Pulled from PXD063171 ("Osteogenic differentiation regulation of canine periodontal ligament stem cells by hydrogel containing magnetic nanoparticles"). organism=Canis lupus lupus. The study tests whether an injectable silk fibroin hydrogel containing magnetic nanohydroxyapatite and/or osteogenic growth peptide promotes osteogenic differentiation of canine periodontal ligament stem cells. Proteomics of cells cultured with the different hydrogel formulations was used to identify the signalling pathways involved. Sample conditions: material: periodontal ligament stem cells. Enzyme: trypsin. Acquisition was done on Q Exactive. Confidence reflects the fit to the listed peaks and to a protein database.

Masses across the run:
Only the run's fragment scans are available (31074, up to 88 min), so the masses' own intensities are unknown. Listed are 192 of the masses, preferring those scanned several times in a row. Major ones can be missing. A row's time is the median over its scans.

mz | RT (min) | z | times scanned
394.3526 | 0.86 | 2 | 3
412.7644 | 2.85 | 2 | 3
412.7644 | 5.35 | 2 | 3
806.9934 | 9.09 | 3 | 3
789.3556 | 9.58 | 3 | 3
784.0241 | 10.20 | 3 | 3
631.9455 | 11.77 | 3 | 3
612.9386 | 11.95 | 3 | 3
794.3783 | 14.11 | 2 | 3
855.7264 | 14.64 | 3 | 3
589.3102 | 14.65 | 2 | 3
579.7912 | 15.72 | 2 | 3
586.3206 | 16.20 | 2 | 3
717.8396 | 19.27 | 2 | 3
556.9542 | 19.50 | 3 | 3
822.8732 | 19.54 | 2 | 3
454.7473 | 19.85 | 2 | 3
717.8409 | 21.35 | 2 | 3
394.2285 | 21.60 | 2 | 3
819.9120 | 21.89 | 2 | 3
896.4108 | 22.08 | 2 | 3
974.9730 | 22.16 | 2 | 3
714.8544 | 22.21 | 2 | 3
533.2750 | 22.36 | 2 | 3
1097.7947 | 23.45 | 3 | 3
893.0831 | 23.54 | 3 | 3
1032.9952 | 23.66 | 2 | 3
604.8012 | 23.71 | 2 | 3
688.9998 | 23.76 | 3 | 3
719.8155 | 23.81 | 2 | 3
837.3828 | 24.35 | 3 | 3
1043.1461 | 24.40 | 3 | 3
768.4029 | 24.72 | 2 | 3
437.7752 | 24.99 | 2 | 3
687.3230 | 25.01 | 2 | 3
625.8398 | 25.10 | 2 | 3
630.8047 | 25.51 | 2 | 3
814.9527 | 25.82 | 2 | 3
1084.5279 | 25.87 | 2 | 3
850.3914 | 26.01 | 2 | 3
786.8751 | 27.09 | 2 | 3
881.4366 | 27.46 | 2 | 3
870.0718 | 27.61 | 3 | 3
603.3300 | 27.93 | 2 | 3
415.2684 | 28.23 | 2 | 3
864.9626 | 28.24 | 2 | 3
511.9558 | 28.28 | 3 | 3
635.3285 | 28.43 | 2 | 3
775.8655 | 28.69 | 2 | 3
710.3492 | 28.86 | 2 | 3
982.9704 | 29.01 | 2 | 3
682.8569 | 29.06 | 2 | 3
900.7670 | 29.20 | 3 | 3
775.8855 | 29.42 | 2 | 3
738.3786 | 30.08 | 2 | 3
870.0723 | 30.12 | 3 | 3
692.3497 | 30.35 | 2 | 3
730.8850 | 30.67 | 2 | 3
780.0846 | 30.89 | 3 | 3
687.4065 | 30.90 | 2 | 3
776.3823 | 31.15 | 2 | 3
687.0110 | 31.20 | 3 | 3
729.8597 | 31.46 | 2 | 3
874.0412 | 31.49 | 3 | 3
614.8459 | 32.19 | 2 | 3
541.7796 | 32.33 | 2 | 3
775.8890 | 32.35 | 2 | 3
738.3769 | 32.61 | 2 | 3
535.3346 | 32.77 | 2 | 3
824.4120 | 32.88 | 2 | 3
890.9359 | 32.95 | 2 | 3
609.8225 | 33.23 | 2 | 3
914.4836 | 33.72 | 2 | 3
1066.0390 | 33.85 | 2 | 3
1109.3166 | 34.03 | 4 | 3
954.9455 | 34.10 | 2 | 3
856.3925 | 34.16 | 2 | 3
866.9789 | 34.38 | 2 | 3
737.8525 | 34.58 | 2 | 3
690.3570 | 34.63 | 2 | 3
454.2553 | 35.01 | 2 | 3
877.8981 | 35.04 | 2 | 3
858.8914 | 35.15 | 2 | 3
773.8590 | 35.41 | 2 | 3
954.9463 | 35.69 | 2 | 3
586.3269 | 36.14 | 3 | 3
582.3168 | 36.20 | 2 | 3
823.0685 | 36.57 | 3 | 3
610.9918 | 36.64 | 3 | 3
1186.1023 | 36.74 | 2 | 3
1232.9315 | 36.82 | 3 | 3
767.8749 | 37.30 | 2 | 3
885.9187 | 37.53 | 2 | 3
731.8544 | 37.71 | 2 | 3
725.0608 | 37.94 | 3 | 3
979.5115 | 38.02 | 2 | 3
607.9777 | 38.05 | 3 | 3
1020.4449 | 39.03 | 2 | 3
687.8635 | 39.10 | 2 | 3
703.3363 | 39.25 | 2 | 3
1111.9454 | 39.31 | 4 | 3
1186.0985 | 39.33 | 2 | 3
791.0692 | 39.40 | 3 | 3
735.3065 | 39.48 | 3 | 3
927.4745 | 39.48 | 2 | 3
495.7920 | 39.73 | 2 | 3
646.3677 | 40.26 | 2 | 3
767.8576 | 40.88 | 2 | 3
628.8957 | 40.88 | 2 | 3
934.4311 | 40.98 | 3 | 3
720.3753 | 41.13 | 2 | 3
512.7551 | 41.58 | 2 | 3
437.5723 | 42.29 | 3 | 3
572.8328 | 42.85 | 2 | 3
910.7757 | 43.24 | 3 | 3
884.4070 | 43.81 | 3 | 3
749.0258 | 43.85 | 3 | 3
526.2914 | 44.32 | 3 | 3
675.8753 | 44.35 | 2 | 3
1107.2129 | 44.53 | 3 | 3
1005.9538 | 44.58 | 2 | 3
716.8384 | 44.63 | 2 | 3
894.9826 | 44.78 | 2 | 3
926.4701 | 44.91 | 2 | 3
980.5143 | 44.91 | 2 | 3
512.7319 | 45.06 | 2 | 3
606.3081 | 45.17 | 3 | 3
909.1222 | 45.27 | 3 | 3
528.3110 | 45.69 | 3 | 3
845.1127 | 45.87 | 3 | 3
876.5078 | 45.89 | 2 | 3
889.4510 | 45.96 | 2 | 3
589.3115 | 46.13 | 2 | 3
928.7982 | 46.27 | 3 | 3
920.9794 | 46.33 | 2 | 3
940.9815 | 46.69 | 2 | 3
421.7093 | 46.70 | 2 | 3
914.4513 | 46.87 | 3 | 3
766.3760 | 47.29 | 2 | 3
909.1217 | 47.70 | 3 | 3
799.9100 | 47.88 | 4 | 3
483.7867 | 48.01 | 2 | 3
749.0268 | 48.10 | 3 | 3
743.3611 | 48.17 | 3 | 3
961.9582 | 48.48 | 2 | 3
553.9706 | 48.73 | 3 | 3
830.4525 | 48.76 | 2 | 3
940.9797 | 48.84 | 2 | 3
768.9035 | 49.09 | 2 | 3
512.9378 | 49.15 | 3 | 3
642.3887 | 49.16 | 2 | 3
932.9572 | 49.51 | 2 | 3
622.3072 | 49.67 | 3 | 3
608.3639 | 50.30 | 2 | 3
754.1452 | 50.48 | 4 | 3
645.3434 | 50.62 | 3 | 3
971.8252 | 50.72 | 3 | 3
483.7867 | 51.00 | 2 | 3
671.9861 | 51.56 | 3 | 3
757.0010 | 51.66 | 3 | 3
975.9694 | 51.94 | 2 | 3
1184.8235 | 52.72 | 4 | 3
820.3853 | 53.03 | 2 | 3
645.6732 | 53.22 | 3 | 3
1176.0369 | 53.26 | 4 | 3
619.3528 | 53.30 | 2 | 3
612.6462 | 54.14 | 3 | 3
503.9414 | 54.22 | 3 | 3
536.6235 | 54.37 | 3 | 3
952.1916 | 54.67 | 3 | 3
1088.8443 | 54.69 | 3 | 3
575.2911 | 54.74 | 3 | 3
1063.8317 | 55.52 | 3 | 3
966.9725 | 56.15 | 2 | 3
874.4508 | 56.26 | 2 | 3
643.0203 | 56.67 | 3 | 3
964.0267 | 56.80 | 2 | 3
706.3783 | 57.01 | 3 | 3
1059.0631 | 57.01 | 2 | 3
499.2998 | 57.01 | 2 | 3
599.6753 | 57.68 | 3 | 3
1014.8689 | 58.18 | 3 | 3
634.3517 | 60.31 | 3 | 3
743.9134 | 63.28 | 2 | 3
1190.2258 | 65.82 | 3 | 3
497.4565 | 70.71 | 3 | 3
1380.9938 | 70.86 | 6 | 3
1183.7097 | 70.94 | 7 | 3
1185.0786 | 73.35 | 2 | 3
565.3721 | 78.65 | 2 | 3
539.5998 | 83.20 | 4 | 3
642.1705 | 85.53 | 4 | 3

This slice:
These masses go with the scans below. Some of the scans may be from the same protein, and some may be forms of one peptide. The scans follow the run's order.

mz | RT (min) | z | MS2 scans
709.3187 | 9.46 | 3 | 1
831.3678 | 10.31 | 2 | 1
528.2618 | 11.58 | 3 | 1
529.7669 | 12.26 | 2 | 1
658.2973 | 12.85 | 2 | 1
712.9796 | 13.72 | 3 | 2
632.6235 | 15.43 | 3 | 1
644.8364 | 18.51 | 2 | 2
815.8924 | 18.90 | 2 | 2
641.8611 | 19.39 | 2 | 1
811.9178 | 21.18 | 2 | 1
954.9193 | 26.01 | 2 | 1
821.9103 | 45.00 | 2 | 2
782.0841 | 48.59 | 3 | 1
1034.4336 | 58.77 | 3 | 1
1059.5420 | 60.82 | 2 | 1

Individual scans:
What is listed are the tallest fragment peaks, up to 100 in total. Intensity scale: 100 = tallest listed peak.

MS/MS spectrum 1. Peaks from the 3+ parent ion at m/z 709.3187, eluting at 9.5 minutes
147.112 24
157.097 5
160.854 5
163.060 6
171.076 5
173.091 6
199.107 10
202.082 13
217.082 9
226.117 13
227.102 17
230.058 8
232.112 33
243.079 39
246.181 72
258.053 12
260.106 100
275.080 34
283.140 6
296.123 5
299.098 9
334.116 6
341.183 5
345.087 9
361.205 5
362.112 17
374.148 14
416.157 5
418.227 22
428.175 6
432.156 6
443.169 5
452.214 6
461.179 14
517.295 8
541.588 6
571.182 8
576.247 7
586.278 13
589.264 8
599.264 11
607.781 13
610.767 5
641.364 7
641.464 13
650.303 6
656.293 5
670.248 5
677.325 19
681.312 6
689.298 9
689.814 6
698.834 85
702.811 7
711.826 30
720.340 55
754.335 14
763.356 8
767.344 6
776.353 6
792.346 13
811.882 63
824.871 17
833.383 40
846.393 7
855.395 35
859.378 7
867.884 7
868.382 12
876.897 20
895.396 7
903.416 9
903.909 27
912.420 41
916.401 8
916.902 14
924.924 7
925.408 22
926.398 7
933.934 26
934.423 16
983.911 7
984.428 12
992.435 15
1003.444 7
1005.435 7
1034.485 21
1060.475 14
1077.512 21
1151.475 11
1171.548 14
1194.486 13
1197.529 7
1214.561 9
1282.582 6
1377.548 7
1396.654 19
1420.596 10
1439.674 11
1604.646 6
Putative peptide: no reliable match

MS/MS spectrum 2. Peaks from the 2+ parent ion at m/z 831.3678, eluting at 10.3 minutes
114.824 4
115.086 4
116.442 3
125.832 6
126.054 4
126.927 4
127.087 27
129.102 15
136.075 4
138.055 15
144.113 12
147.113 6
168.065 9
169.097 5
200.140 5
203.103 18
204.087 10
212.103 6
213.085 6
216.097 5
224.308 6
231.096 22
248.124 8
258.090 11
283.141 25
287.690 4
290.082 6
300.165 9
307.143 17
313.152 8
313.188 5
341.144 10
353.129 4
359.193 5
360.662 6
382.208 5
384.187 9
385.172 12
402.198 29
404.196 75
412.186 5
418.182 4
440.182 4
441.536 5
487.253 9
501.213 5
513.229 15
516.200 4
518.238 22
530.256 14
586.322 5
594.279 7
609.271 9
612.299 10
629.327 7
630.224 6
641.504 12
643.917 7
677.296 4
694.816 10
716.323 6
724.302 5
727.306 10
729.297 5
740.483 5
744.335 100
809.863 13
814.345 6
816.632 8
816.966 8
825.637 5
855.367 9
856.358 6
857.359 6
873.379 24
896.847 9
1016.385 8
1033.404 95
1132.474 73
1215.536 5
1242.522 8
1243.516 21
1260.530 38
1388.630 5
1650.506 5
Putative peptide: TEK(carb)QVC(cam)EPENPC(cam)K
Posterior probability: 0.90
From: Thrombospondin-2 (THBS2, A0A8I3NB75)
Interpreted peaks:
- y(1)-H2O+, 129.10
- y(1)+, 147.11
- a(2)+, 203.10
- int(NP), 212.10
- b(2)-H2O+, 213.09
- b(2)+, 231.10
- int(PC(cam)), 258.09
- int(C(cam)E), 290.08
- int(K(carb)Q), 300.17
- y(2)+, 307.14
- int(PEN), 341.14
- b(3)-H2O+, 384.19
- b(3)-NH3+, 385.17
- b(3)+, 402.20
- y(3)+, 404.20
- y(4)-NH3+, 501.21
- b(4)-NH3+, 513.23
- y(4)+, 518.24
- b(4)+, 530.26
- b(5)-NH3+, 612.30
- b(5)+, 629.33
- y(11)++, 716.32
- y(6)-NH3+, 727.31
- y(6)+, 744.34
- y(7)-H2O+, 855.37
- y(7)+, 873.38
- y(8)-NH3+, 1016.39
- y(8)+, 1033.40
- y(9)+, 1132.47
- y(10)-H2O+, 1242.52
- y(10)-NH3+, 1243.52
- y(10)+, 1260.53

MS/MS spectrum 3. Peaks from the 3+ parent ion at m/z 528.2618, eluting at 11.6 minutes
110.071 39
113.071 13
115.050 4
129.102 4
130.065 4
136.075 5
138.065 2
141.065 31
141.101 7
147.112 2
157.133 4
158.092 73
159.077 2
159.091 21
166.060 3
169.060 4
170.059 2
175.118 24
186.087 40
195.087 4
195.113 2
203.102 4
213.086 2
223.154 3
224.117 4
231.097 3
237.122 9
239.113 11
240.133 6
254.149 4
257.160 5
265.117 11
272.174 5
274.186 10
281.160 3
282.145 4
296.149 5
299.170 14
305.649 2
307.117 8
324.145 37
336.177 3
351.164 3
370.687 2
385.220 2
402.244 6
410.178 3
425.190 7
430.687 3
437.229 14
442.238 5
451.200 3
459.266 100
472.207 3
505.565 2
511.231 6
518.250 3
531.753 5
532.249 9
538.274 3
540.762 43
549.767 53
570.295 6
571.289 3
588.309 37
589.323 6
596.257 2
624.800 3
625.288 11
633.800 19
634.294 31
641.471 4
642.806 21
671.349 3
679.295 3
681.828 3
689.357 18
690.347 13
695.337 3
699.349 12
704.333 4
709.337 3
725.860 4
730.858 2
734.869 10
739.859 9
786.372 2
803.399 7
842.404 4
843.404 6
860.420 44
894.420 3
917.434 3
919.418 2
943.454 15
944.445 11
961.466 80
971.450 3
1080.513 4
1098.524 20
Putative peptide: NALWHTGNTEGQVR
Posterior probability: 0.99
From: Thrombospondin-2 (THBS2, A0A8I3NB75)
Interpreted peaks:
- imm(H), 110.07
- int(TG-H2O), 141.07
- a(2)+, 158.09
- int(TG), 159.08
- imm(W), 159.09
- b(2)-NH3+, 169.06
- y(1)+, 175.12
- b(2)+, 186.09
- int(TE-CO), 203.10
- int(TE-H2O), 213.09
- int(TE), 231.10
- int(HT), 239.11
- y(2)-NH3+, 257.16
- y(2)+, 274.19
- b(3)-H2O+, 281.16
- b(3)-NH3+, 282.15
- int(WH-CO), 296.15
- b(3)+, 299.17
- int(WH), 324.15
- y(6)-H2O++, 336.18
- y(3)-NH3+, 385.22
- y(3)+, 402.24
- int(HTGN), 410.18
- int(WHT), 425.19
- int(LWH), 437.23
- y(4)-NH3+, 442.24
- y(4)+, 459.27
- int(LWHT), 538.27
- y(10)-H2O++, 540.76
- y(10)++, 549.77
- y(5)-H2O+, 570.30
- y(5)+, 588.31
- y(11)-H2O++, 633.80
- y(11)-NH3++, 634.29
- y(11)++, 642.81
- y(6)-H2O+, 671.35
- y(6)+, 689.36
- y(12)-H2O++, 690.35
- y(12)++, 699.35
- y(13)-H2O++, 725.86
- y(13)++, 734.87
- y(7)-NH3+, 786.37
- y(7)+, 803.40
- y(8)-H2O+, 842.40
- y(8)+, 860.42
- b(8)+, 894.42
- y(9)-H2O+, 943.45
- y(9)-NH3+, 944.45
- y(9)+, 961.47
- y(10)-H2O+, 1080.51
- y(10)+, 1098.52

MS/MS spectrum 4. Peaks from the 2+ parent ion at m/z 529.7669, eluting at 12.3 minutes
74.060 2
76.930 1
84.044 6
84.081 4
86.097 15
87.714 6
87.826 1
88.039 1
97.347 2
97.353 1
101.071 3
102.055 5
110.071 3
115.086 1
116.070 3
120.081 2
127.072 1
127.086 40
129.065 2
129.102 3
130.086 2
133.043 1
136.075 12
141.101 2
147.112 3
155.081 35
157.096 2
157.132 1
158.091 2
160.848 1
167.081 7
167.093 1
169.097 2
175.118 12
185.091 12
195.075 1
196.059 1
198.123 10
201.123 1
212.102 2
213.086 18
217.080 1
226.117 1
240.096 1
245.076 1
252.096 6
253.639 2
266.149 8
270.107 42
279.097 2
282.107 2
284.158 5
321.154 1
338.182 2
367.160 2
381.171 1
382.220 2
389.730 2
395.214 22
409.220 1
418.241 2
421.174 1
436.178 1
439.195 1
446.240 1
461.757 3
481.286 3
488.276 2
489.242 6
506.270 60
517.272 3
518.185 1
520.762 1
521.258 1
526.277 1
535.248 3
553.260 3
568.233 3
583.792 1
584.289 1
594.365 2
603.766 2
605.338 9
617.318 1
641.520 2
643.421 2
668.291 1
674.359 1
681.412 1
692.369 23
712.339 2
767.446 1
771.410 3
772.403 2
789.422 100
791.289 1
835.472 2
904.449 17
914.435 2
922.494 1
Putative peptide: GPDPSVPAYR
Posterior probability: 0.99
From: Thrombospondin-2 (THBS2, A0A8I3NB75)
Interpreted peaks:
- imm(D), 88.04
- a(2)+, 127.09
- imm(Y), 136.08
- int(PA-CO), 141.10
- b(2)+, 155.08
- int(PS-CO), 157.10
- y(1)-NH3+, 158.09
- int(PS-H2O), 167.08
- int(PA), 169.10
- y(1)+, 175.12
- int(PS), 185.09
- int(PD), 213.09
- b(3)-H2O+, 252.10
- int(PSV-H2O), 266.15
- b(3)+, 270.11
- int(PSV), 284.16
- y(2)-NH3+, 321.15
- y(2)+, 338.18
- b(4)+, 367.16
- y(7)++, 395.21
- y(3)+, 409.22
- b(5)-H2O+, 436.18
- y(4)-NH3+, 489.24
- y(4)+, 506.27
- precursor-H2O++, 520.76
- b(6)-H2O+, 535.25
- b(6)+, 553.26
- y(5)+, 605.34
- y(6)-H2O+, 674.36
- y(6)+, 692.37
- y(7)-H2O+, 771.41
- y(7)-NH3+, 772.40
- y(7)+, 789.42
- y(8)+, 904.45

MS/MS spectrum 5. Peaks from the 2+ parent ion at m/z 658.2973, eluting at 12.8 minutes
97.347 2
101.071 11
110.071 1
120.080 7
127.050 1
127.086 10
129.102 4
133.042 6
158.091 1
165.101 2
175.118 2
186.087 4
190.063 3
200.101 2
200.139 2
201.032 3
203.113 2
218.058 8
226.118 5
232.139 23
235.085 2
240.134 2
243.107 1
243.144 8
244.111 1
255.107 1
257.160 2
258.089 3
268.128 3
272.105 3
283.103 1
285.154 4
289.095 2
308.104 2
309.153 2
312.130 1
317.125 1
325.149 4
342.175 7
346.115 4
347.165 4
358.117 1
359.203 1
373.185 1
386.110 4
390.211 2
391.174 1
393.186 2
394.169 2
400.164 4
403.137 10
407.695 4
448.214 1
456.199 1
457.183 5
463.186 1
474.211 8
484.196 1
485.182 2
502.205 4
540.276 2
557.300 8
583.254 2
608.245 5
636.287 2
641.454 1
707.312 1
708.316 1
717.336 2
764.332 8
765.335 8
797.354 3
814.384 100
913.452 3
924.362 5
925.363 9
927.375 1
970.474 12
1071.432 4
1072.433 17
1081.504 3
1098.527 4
Putative peptide: GC(cam)QGVPC(cam)PIDGR
Posterior probability: 0.99
From: Thrombospondin-2 (THBS2, A0A8I3NB75)
Interpreted peaks:
- imm(Q), 101.07
- imm(C(cam)), 133.04
- y(1)-NH3+, 158.09
- y(1)+, 175.12
- int(QG), 186.09
- a(2)+, 190.06
- b(2)+, 218.06
- y(2)+, 232.14
- int(PC(cam)), 258.09
- int(QGV), 285.15
- int(C(cam)Q), 289.10
- b(3)+, 346.12
- y(3)+, 347.17
- b(4)-NH3+, 386.11
- b(4)+, 403.14
- y(7)++, 407.70
- a(5)+, 474.21
- b(5)-H2O+, 484.20
- b(5)-NH3+, 485.18
- b(5)+, 502.21
- y(5)-NH3+, 540.28
- y(5)+, 557.30
- int(PC(cam)PID), 583.25
- y(6)+, 717.34
- y(7)-NH3+, 797.35
- y(7)+, 814.38
- y(8)+, 913.45
- y(9)+, 970.47
- y(10)-NH3+, 1081.50
- y(10)+, 1098.53

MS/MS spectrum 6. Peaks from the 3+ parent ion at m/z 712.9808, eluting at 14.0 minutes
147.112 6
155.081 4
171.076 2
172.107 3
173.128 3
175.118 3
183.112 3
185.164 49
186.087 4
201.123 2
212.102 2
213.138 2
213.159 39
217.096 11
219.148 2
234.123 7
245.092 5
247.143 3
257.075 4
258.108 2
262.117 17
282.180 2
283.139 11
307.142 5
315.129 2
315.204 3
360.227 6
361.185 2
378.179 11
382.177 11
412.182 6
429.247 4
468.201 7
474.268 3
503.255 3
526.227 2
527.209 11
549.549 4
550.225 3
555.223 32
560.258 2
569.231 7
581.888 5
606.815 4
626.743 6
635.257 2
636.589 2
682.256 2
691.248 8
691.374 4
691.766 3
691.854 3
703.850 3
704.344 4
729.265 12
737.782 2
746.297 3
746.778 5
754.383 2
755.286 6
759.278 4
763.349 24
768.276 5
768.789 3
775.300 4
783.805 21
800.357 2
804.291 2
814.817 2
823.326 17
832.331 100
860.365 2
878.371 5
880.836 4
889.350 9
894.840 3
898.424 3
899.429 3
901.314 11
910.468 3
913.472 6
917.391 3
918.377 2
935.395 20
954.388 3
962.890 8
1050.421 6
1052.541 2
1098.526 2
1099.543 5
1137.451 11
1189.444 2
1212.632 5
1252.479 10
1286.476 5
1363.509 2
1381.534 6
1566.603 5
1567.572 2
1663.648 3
Putative peptide: LVFNPGQEDSDGDGRGDAC(cam)K
Posterior probability: 0.99
From: Thrombospondin-2 (THBS2, A0A8I3NB75)
Interpreted peaks:
- y(1)+, 147.11
- int(PG), 155.08
- a(2)+, 185.16
- int(GQ), 186.09
- int(NP), 212.10
- b(2)+, 213.16
- int(VF-CO), 219.15
- int(FN-CO), 234.12
- int(VF), 247.14
- int(QE), 258.11
- int(FN), 262.12
- int(PGQ), 283.14
- y(2)+, 307.14
- int(GQE), 315.13
- b(3)+, 360.23
- int(VFN), 361.19
- y(3)+, 378.18
- y(7)++, 382.18
- int(PGQE), 412.18
- y(9)++, 468.20
- b(4)+, 474.27
- int(PGQED), 527.21
- y(5)+, 550.23
- y(11)++, 569.23
- y(12)++, 626.74
- y(13)-H2O++, 682.26
- y(14)-NH3++, 746.78
- y(14)++, 755.29
- y(7)+, 763.35
- y(15)++, 783.81
- y(16)-H2O++, 823.33
- y(16)++, 832.33
- y(8)-H2O+, 860.37
- y(8)+, 878.37
- y(17)-NH3++, 880.84
- y(17)++, 889.35
- y(9)-H2O+, 917.39
- y(9)-NH3+, 918.38
- y(9)+, 935.40
- y(18)++, 962.89
- y(10)+, 1050.42
- y(11)+, 1137.45
- y(12)+, 1252.48
- y(13)-H2O+, 1363.51
- y(15)+, 1566.60
- y(16)+, 1663.65

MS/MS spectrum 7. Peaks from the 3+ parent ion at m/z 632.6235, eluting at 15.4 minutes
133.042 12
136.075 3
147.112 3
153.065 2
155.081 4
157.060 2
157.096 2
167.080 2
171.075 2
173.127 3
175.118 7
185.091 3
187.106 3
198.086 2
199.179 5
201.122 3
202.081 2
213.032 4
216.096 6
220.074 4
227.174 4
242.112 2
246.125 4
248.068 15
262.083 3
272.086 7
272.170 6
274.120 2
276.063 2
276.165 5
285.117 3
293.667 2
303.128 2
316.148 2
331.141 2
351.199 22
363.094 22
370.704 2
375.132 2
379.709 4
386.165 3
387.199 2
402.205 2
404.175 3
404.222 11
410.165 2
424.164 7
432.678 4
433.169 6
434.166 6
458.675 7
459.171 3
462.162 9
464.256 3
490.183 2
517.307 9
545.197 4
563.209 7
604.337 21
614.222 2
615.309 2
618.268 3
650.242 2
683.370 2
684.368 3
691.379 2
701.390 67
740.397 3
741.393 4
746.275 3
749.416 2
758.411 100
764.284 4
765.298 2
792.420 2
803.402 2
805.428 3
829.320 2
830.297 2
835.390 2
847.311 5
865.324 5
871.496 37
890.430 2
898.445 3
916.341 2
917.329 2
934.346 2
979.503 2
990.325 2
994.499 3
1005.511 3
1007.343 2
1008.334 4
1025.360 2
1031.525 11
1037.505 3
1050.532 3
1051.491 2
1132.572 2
Putative peptide: SC(cam)DVTSNTC(cam)LGPSIQTR
Posterior probability: 0.99
From: Thrombospondin-2 (THBS2, A0A8I3NB75)
Interpreted peaks:
- imm(C(cam)), 133.04
- int(GP), 155.08
- int(PS-CO), 157.10
- int(PS-H2O), 167.08
- int(VT-CO), 173.13
- y(1)+, 175.12
- int(PS), 185.09
- int(NT-H2O), 198.09
- int(VT), 201.12
- int(SN), 202.08
- int(NT), 216.10
- a(2)+, 220.07
- int(GPS), 242.11
- int(C(cam)L-CO), 246.13
- b(2)+, 248.07
- int(TC(cam)), 262.08
- int(C(cam)L), 274.12
- int(C(cam)D), 276.06
- y(2)+, 276.17
- int(TSN-H2O), 285.12
- y(5)-H2O++, 293.67
- int(TSN), 303.13
- int(DVT), 316.15
- int(C(cam)LG), 331.14
- y(6)++, 351.20
- b(3)+, 363.09
- y(7)-H2O++, 370.70
- int(C(cam)DV), 375.13
- y(7)++, 379.71
- y(3)-NH3+, 387.20
- int(TSNT), 404.18
- y(3)+, 404.22
- a(4)+, 434.17
- b(4)+, 462.16
- y(4)+, 517.31
- b(5)-H2O+, 545.20
- b(5)+, 563.21
- y(5)+, 604.34
- b(6)+, 650.24
- y(6)-NH3+, 684.37
- y(6)+, 701.39
- y(7)-H2O+, 740.40
- b(7)-H2O+, 746.28
- y(7)+, 758.41
- b(7)+, 764.28
- b(8)+, 865.32
- y(8)+, 871.50
- b(9)-H2O+, 1007.34
- b(9)-NH3+, 1008.33
- b(9)+, 1025.36
- y(9)+, 1031.53
- y(10)+, 1132.57

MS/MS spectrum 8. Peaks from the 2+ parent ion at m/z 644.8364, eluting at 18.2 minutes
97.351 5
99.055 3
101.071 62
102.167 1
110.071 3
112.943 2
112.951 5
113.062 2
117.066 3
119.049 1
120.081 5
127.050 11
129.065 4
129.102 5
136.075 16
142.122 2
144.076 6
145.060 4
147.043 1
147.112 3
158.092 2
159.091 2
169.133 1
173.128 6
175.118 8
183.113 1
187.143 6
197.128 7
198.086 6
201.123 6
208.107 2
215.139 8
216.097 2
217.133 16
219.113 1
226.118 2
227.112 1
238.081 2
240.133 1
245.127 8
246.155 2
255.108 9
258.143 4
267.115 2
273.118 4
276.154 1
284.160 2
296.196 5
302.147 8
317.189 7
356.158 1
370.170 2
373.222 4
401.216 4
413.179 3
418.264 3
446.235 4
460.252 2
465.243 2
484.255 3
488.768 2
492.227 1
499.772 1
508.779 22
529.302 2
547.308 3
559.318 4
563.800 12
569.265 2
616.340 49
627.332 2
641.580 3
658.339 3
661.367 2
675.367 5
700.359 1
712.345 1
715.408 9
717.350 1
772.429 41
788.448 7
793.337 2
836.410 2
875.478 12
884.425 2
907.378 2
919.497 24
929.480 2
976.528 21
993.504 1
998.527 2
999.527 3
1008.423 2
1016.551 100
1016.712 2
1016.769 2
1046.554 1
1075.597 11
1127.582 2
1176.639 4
Putative peptide: GSQPFGVGLEAAR
Posterior probability: 0.99
From: Thrombospondin-2 (THBS2, A0A8I3NB75)
Interpreted peaks:
- imm(Q), 101.07
- a(2)+, 117.07
- imm(F), 120.08
- b(2)-H2O+, 127.05
- b(2)+, 145.06
- y(1)-NH3+, 158.09
- y(1)+, 175.12
- int(SQ-H2O), 198.09
- int(SQ), 216.10
- int(QP), 226.12
- a(3)+, 245.13
- y(2)+, 246.16
- b(3)-H2O+, 255.11
- b(3)+, 273.12
- int(PFG), 302.15
- y(3)+, 317.19
- b(4)+, 370.17
- int(PFGV), 401.22
- y(4)+, 446.24
- y(9)++, 460.25
- y(10)-H2O++, 499.77
- y(10)++, 508.78
- y(5)+, 559.32
- y(11)-H2O++, 563.80
- y(6)+, 616.34
- b(8)-H2O+, 712.35
- y(7)+, 715.41
- y(8)+, 772.43
- y(9)+, 919.50
- y(10)-NH3+, 999.53
- y(10)+, 1016.55
- y(11)-NH3+, 1127.58
Likely interfering peptide: LTVTSLQETGLK (2+, m/z 645.37): y(1)+ 147.11, b(2)+ 215.14, y(4)+ 418.26, y(5)+ 547.31, y(6)+ 675.37, y(7)+ 788.45, y(8)+ 875.48, y(9)+ 976.53, y(10)+ 1075.60, y(11)+ 1176.64

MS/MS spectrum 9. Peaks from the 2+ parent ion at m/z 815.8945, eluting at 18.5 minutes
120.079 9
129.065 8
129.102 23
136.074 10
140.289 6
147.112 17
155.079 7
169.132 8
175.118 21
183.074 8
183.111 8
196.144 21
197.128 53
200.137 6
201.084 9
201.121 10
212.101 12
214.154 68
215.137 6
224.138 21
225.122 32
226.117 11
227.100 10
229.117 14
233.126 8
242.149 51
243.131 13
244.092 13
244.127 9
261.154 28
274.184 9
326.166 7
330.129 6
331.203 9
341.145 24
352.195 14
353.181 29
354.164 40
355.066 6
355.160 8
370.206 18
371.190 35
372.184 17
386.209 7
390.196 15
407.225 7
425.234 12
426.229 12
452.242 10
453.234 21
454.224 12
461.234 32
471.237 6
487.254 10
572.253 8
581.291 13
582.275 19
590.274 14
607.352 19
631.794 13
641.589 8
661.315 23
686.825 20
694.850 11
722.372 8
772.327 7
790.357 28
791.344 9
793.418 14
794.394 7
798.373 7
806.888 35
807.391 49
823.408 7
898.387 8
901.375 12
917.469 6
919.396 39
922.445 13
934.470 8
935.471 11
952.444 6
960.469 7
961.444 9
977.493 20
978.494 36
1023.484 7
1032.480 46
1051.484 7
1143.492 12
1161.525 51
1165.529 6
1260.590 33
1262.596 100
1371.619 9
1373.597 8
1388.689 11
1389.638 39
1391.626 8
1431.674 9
Putative peptide: QLEVELEEAEAENK
Posterior probability: 0.99
From: Lon protease homolog, mitochondrial (LONP1, A0A8C0P8W2)
Interpreted peaks:
- y(1)-H2O+, 129.10
- y(1)+, 147.11
- int(EA-H2O), 183.07
- int(EA), 201.08
- int(EV-CO), 201.12
- a(2)+, 214.15
- int(LE-CO), 215.14
- b(2)-H2O+, 224.14
- b(2)-NH3+, 225.12
- int(EV), 229.12
- b(2)+, 242.15
- int(LE), 243.13
- int(EN), 244.09
- y(2)-NH3+, 244.13
- y(2)+, 261.15
- int(EEA), 330.13
- b(3)-H2O+, 353.18
- b(3)-NH3+, 354.16
- b(3)+, 371.19
- y(3)-H2O+, 372.18
- y(3)+, 390.20
- b(4)-NH3+, 453.23
- y(4)+, 461.23
- y(10)-H2O++, 572.25
- b(5)-H2O+, 581.29
- b(5)-NH3+, 582.28
- y(5)+, 590.27
- y(6)+, 661.32
- y(7)+, 790.36
- precursor-H2O++, 806.89
- precursor-H2O++ 13C, 807.39
- b(7)-H2O+, 823.41
- y(8)+, 919.40
- y(9)+, 1032.48
- y(10)+, 1161.53
- y(11)+, 1260.59
- y(12)-H2O+, 1371.62
- y(12)+, 1389.64

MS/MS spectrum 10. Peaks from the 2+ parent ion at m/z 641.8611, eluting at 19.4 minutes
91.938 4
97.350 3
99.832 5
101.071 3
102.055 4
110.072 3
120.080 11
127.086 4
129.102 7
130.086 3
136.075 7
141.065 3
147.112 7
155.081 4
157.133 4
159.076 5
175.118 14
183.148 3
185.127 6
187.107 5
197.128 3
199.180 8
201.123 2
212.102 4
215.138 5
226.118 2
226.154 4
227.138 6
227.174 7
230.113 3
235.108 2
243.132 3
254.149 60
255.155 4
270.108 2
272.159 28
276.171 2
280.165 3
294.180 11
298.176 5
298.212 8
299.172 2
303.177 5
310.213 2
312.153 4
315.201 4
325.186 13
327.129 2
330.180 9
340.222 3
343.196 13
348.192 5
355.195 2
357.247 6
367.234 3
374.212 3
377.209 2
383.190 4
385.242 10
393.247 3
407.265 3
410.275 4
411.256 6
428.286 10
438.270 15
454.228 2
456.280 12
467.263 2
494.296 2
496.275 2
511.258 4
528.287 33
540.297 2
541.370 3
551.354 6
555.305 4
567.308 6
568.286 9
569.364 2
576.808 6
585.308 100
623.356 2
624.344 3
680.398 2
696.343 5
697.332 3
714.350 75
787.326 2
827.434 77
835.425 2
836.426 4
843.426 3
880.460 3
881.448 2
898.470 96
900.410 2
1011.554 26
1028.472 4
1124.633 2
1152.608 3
Putative peptide: GTLLALEGPGAQR
Posterior probability: 0.99
From: Thrombospondin-2 (THBS2, A0A8I3NB75)
Interpreted peaks:
- imm(Q), 101.07
- imm(E), 102.06
- int(GP-CO), 127.09
- b(2)-H2O+, 141.07
- int(GP), 155.08
- int(LA-CO), 157.13
- b(2)+, 159.08
- y(1)+, 175.12
- int(LA), 185.13
- int(TL-H2O), 197.13
- int(LL-CO), 199.18
- int(GPG), 212.10
- int(TL), 215.14
- int(PGA), 226.12
- int(LL), 227.17
- int(LE), 243.13
- b(3)-H2O+, 254.15
- b(3)+, 272.16
- int(LLA), 298.21
- y(2)+, 303.18
- a(4)+, 357.25
- b(4)-H2O+, 367.23
- y(3)+, 374.21
- b(4)+, 385.24
- a(5)+, 428.29
- b(5)-H2O+, 438.27
- b(5)+, 456.28
- y(5)-NH3+, 511.26
- y(5)+, 528.29
- a(6)+, 541.37
- b(6)-H2O+, 551.35
- y(6)-NH3+, 568.29
- b(6)+, 569.36
- y(6)+, 585.31
- b(7)-H2O+, 680.40
- y(7)-H2O+, 696.34
- y(7)+, 714.35
- y(8)+, 827.43
- y(9)-H2O+, 880.46
- y(9)-NH3+, 881.45
- y(9)+, 898.47
- y(10)+, 1011.55
- y(11)+, 1124.63

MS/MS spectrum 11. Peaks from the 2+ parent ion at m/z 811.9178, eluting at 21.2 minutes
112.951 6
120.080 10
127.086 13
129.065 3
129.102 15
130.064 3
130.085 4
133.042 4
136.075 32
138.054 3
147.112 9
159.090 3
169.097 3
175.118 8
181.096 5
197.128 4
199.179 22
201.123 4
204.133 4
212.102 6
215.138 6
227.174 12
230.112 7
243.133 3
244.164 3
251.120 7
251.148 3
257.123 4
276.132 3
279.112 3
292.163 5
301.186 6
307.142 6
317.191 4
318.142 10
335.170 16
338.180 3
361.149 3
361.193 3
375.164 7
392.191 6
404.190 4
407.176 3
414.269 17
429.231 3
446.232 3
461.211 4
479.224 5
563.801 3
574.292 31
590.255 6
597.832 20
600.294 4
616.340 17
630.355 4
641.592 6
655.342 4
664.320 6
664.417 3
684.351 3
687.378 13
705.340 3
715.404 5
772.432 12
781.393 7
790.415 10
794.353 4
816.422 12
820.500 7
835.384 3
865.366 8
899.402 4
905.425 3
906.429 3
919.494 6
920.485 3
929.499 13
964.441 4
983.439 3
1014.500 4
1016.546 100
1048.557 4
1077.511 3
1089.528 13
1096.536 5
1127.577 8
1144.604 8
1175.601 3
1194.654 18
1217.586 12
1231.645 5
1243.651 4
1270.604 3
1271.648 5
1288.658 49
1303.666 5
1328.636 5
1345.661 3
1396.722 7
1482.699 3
Compared with scan 8, this peptide measures about 334.16 Da heavier. Recurring here: scan 8's y(1)+, y(3)+, y(4)+, y(6)+, y(7)+, y(8)+, y(9)+ and y(10)+. Shifted by that mass: scan 8's b(2)+ to 479.22 (b(4)+ here).
Putative peptide: YK(carb)GSQPFGVGLEAAR
Posterior probability: 0.85
From: Thrombospondin-2 (THBS2, A0A8I3NB75)
Interpreted peaks:
- imm(F), 120.08
- imm(Y), 136.08
- y(1)+, 175.12
- int(LE-CO), 215.14
- int(LE), 243.13
- y(3)+, 317.19
- b(2)-NH3+, 318.14
- b(2)+, 335.17
- b(3)-NH3+, 375.16
- b(3)+, 392.19
- y(4)+, 446.23
- b(4)-H2O+, 461.21
- b(4)+, 479.22
- y(11)-H2O++, 563.80
- b(5)-NH3+, 590.26
- y(6)+, 616.34
- y(7)+, 715.40
- y(8)+, 772.43
- y(9)+, 919.49
- y(10)+, 1016.55
- y(11)-NH3+, 1127.58
- y(11)+, 1144.60
- y(12)+, 1231.65
- y(13)-NH3+, 1271.65
- y(13)+, 1288.66

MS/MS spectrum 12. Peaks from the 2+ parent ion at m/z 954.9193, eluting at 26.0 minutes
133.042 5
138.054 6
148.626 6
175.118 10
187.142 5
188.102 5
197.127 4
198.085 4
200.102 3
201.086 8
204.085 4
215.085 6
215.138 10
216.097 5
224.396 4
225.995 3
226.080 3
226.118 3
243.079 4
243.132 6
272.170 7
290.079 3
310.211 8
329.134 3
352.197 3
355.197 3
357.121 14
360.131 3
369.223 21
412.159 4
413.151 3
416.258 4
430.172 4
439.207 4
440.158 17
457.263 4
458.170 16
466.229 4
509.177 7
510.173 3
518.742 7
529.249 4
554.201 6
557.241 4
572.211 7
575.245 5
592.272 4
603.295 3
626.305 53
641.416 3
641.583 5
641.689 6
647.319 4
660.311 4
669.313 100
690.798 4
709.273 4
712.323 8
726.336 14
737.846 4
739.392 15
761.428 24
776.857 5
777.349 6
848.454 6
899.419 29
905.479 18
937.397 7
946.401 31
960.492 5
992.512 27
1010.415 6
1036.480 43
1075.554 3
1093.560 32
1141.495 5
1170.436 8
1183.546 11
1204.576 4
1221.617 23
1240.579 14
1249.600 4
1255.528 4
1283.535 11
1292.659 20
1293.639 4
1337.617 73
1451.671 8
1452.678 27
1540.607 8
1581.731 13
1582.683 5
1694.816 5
Putative peptide: C(pyrocam)VNTNPGFHC(cam)LPC(cam)PPR
Posterior probability: 0.75
From: Thrombospondin-2 (THBS2, A0A8I3NB75), if the peptide is right
Interpreted peaks:
- imm(C(cam)), 133.04
- y(1)+, 175.12
- int(NT-CO), 188.10
- int(NT-H2O), 198.09
- a(2)+, 215.09
- int(NT), 216.10
- b(2)+, 243.08
- y(2)+, 272.17
- y(3)-NH3+, 352.20
- b(3)+, 357.12
- y(3)+, 369.22
- a(4)+, 430.17
- int(PGFH), 439.21
- b(4)-H2O+, 440.16
- b(4)+, 458.17
- y(8)++, 518.74
- y(4)+, 529.25
- b(5)-H2O+, 554.20
- b(5)+, 572.21
- y(9)++, 592.27
- y(5)+, 626.31
- y(11)++, 669.31
- b(12)++, 690.80
- int(PGFHC(cam)L), 712.32
- y(12)++, 726.34
- y(6)+, 739.39
- y(13)++, 776.86
- y(7)+, 899.42
- precursor-NH3++, 946.40
- b(9)+, 1010.42
- y(8)+, 1036.48
- b(10)+, 1170.44
- y(9)+, 1183.55
- y(10)+, 1240.58
- a(11)+, 1255.53
- b(11)+, 1283.54
- y(11)+, 1337.62
- y(12)+, 1451.67
- b(13)+, 1540.61

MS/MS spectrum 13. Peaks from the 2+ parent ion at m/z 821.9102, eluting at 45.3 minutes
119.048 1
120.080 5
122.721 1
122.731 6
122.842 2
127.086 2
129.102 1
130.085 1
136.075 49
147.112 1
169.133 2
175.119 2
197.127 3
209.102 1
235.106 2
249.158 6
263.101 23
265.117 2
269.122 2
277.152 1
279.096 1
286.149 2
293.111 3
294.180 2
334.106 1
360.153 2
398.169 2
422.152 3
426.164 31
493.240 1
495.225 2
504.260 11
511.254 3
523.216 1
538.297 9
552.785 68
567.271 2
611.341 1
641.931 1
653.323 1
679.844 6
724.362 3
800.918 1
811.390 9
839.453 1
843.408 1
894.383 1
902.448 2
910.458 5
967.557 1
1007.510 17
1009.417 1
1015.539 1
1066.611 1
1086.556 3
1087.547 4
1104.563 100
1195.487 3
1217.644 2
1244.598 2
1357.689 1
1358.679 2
Putative peptide: FDYIPPVSADYLSR
Posterior probability: 0.99
From: Thrombospondin-2 (THBS2, A0A8I3NB75)
Interpreted peaks:
- imm(F), 120.08
- imm(Y), 136.08
- int(PV-CO), 169.13
- y(1)+, 175.12
- int(PV), 197.13
- a(2)+, 235.11
- int(YI-CO), 249.16
- b(2)+, 263.10
- int(YI), 277.15
- int(DY), 279.10
- int(PPV), 294.18
- a(3)+, 398.17
- b(3)+, 426.16
- y(9)++, 504.26
- y(4)+, 538.30
- y(10)++, 552.79
- int(PPVSAD), 567.27
- y(5)+, 653.32
- y(6)+, 724.36
- y(7)+, 811.39
- y(8)+, 910.46
- y(9)+, 1007.51
- y(10)-H2O+, 1086.56
- y(10)+, 1104.56
- y(11)+, 1217.64

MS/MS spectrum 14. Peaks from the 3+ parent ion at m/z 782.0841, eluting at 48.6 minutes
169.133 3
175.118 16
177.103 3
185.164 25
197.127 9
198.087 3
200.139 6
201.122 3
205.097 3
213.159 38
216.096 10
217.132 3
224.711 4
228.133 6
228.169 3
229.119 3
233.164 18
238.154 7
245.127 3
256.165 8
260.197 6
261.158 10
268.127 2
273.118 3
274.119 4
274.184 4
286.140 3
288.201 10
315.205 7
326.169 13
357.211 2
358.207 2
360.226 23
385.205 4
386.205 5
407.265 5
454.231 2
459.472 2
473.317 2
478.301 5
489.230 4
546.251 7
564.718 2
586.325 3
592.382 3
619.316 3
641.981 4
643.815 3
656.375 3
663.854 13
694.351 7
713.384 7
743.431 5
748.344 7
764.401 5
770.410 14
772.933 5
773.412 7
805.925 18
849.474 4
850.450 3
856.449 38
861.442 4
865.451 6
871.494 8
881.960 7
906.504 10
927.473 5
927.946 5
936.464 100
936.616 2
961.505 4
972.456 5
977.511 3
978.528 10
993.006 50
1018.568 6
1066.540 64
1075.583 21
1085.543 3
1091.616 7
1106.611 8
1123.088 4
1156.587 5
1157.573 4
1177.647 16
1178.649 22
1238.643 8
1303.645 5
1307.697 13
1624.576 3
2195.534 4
Putative peptide: VLFIC(cam)TANVTETIPEPLRDR
Posterior probability: 0.99
From: Lon protease homolog, mitochondrial (LONP1, A0A8C0P8W2)
Interpreted peaks:
- y(1)+, 175.12
- a(2)+, 185.16
- int(VT), 201.12
- b(2)+, 213.16
- int(LF-CO), 233.16
- int(LF), 261.16
- y(2)-NH3+, 273.12
- int(IC(cam)), 274.12
- b(3)+, 360.23
- int(TANV), 386.21
- b(4)+, 473.32
- y(5)+, 656.38
- y(11)++, 663.85
- y(12)++, 713.38
- y(13)++, 770.41
- y(14)++, 805.93
- y(15)++, 856.45
- y(7)-NH3+, 865.45
- y(16)-NH3++, 927.95
- y(16)++, 936.46
- y(8)-NH3+, 978.53
- y(17)++, 993.01
- y(18)++, 1066.54
- y(19)++, 1123.09

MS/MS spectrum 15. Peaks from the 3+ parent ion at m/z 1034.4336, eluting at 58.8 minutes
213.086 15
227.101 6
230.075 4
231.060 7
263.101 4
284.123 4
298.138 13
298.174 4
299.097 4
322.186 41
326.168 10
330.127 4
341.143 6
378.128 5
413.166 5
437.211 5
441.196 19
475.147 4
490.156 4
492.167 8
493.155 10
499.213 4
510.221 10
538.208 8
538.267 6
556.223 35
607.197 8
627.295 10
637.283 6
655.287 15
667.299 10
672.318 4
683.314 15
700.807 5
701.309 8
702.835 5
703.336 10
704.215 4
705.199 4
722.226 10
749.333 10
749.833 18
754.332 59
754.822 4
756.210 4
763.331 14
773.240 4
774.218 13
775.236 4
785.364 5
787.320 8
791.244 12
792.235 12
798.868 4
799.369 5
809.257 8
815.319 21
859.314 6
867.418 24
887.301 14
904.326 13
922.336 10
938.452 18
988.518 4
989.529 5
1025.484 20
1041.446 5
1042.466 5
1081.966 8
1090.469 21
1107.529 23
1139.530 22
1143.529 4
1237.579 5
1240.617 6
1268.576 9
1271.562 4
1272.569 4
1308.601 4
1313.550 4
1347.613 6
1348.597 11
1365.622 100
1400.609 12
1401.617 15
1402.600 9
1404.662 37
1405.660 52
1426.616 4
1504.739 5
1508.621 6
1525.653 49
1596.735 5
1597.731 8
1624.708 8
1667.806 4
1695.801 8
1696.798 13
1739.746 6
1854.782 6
Putative peptide: DDFDNDSIPDIDDVC(cam)PENSAISETDFR
Posterior probability: 0.99
From: Thrombospondin-2 (THBS2, A0A8I3NB75)
Interpreted peaks:
- int(PD), 213.09
- int(PE), 227.10
- int(DN), 230.08
- b(2)+, 231.06
- int(DF), 263.10
- int(SIP), 298.17
- y(2)+, 322.19
- int(IPD), 326.17
- int(DDV), 330.13
- int(PEN), 341.14
- b(3)+, 378.13
- y(3)+, 437.21
- int(PDID), 441.20
- b(4)-H2O+, 475.15
- int(DDVC(cam)), 490.16
- int(DFDN), 492.17
- b(4)+, 493.16
- int(PENSA), 499.21
- int(PDIDD), 556.22
- b(5)+, 607.20
- int(PDIDDV), 655.29
- y(5)+, 667.30
- y(12)++, 683.31
- b(6)-H2O+, 704.22
- b(6)-NH3+, 705.20
- b(6)+, 722.23
- y(6)+, 754.33
- y(13)-NH3++, 754.82
- y(13)++, 763.33
- b(7)-H2O+, 791.24
- b(7)-NH3+, 792.24
- b(7)+, 809.26
- y(7)+, 867.42
- b(8)-H2O+, 904.33
- b(8)+, 922.34
- y(8)+, 938.45
- y(9)+, 1025.48
- y(19)-NH3++, 1081.97
- y(19)++, 1090.47
- y(10)+, 1139.53
- y(11)+, 1268.58
- y(12)-H2O+, 1347.61
- y(12)-NH3+, 1348.60
- y(12)+, 1365.62
- y(13)-NH3+, 1508.62
- y(13)+, 1525.65
- y(14)+, 1624.71
- y(15)+, 1739.75
- y(16)+, 1854.78

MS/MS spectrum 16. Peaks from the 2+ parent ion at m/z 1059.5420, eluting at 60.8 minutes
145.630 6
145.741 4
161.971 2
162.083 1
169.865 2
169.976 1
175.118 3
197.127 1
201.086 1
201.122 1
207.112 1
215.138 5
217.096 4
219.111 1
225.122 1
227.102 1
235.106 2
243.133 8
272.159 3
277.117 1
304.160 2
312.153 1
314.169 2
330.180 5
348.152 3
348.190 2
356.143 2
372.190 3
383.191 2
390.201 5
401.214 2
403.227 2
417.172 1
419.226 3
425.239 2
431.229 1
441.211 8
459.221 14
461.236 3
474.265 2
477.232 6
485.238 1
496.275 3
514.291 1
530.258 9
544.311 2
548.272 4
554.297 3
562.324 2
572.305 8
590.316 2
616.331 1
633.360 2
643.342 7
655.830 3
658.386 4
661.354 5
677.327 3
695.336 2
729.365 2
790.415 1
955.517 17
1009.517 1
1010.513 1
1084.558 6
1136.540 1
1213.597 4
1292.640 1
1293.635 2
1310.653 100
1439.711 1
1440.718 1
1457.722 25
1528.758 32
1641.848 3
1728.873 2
Putative peptide: EIFSIAFPEEPAEALAVER
Posterior probability: 0.99
From: Lon protease homolog, mitochondrial (LONP1, A0A8C0P8W2)
Interpreted peaks:
- y(1)+, 175.12
- int(AE), 201.09
- int(SI), 201.12
- int(FS-CO), 207.11
- a(2)+, 215.14
- int(FS-H2O), 217.10
- int(AF), 219.11
- b(2)-H2O+, 225.12
- int(PE), 227.10
- int(FS), 235.11
- b(2)+, 243.13
- int(SIA), 272.16
- y(2)+, 304.16
- int(EAL), 314.17
- int(IFS-H2O), 330.18
- int(IFS), 348.19
- int(PEE), 356.14
- b(3)-H2O+, 372.19
- b(3)+, 390.20
- y(3)+, 403.23
- int(FSIA), 419.23
- b(4)-H2O+, 459.22
- y(4)+, 474.27
- b(4)+, 477.23
- a(5)+, 562.32
- b(5)-H2O+, 572.31
- b(5)+, 590.32
- a(6)+, 633.36
- b(6)-H2O+, 643.34
- y(12)++, 655.83
- y(6)+, 658.39
- b(6)+, 661.35
- y(13)++, 729.37
- b(7)-H2O+, 790.42
- y(9)+, 955.52
- y(10)+, 1084.56
- y(11)+, 1213.60
- y(12)-H2O+, 1292.64
- y(12)-NH3+, 1293.64
- y(12)+, 1310.65
- y(13)-H2O+, 1439.71
- y(13)-H2O+ 13C, 1440.72
- y(13)+, 1457.72
- y(14)+, 1528.76
- y(15)+, 1641.85
- y(16)+, 1728.87

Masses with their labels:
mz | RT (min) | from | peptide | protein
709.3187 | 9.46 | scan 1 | unassigned | -
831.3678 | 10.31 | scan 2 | TEK(carb)QVC(cam)EPENPC(cam)K | THBS2
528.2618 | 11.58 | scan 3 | NALWHTGNTEGQVR | THBS2
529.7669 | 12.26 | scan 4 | GPDPSVPAYR | THBS2
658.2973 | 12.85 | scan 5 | GC(cam)QGVPC(cam)PIDGR | THBS2
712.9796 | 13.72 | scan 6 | LVFNPGQEDSDGDGRGDAC(cam)K | THBS2
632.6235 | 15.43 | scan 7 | SC(cam)DVTSNTC(cam)LGPSIQTR | THBS2
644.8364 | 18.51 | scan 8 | GSQPFGVGLEAAR | THBS2
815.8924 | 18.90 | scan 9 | QLEVELEEAEAENK | LONP1
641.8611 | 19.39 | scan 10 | GTLLALEGPGAQR | THBS2
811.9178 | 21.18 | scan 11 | YK(carb)GSQPFGVGLEAAR | THBS2
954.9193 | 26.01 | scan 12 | C(pyrocam)VNTNPGFHC(cam)LPC(cam)PPR (uncertain) | THBS2, if the peptide is right
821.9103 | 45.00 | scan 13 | FDYIPPVSADYLSR | THBS2
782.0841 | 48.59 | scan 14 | VLFIC(cam)TANVTETIPEPLRDR | LONP1
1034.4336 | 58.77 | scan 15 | DDFDNDSIPDIDDVC(cam)PENSAISETDFR | THBS2
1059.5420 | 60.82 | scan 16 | EIFSIAFPEEPAEALAVER | LONP1

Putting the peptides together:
- Scans 2, 3, 4, 5, 6, 7, 8, 10, 11, 13 and 15: 11 peptides of Thrombospondin-2 (THBS2, A0A8I3NB75). These scans cover residues 103-112, 116-129, 154-166, 462-478, 540-551, 681-708, 969-1015 and 1135-1148 of its 1227 residues. Scan 12 may belong here too.
- Scans 9, 14 and 16: 3 peptides of Lon protease homolog, mitochondrial (LONP1, A0A8C0P8W2). These scans cover residues 220-233, 634-653 and 942-960 of its 960 residues.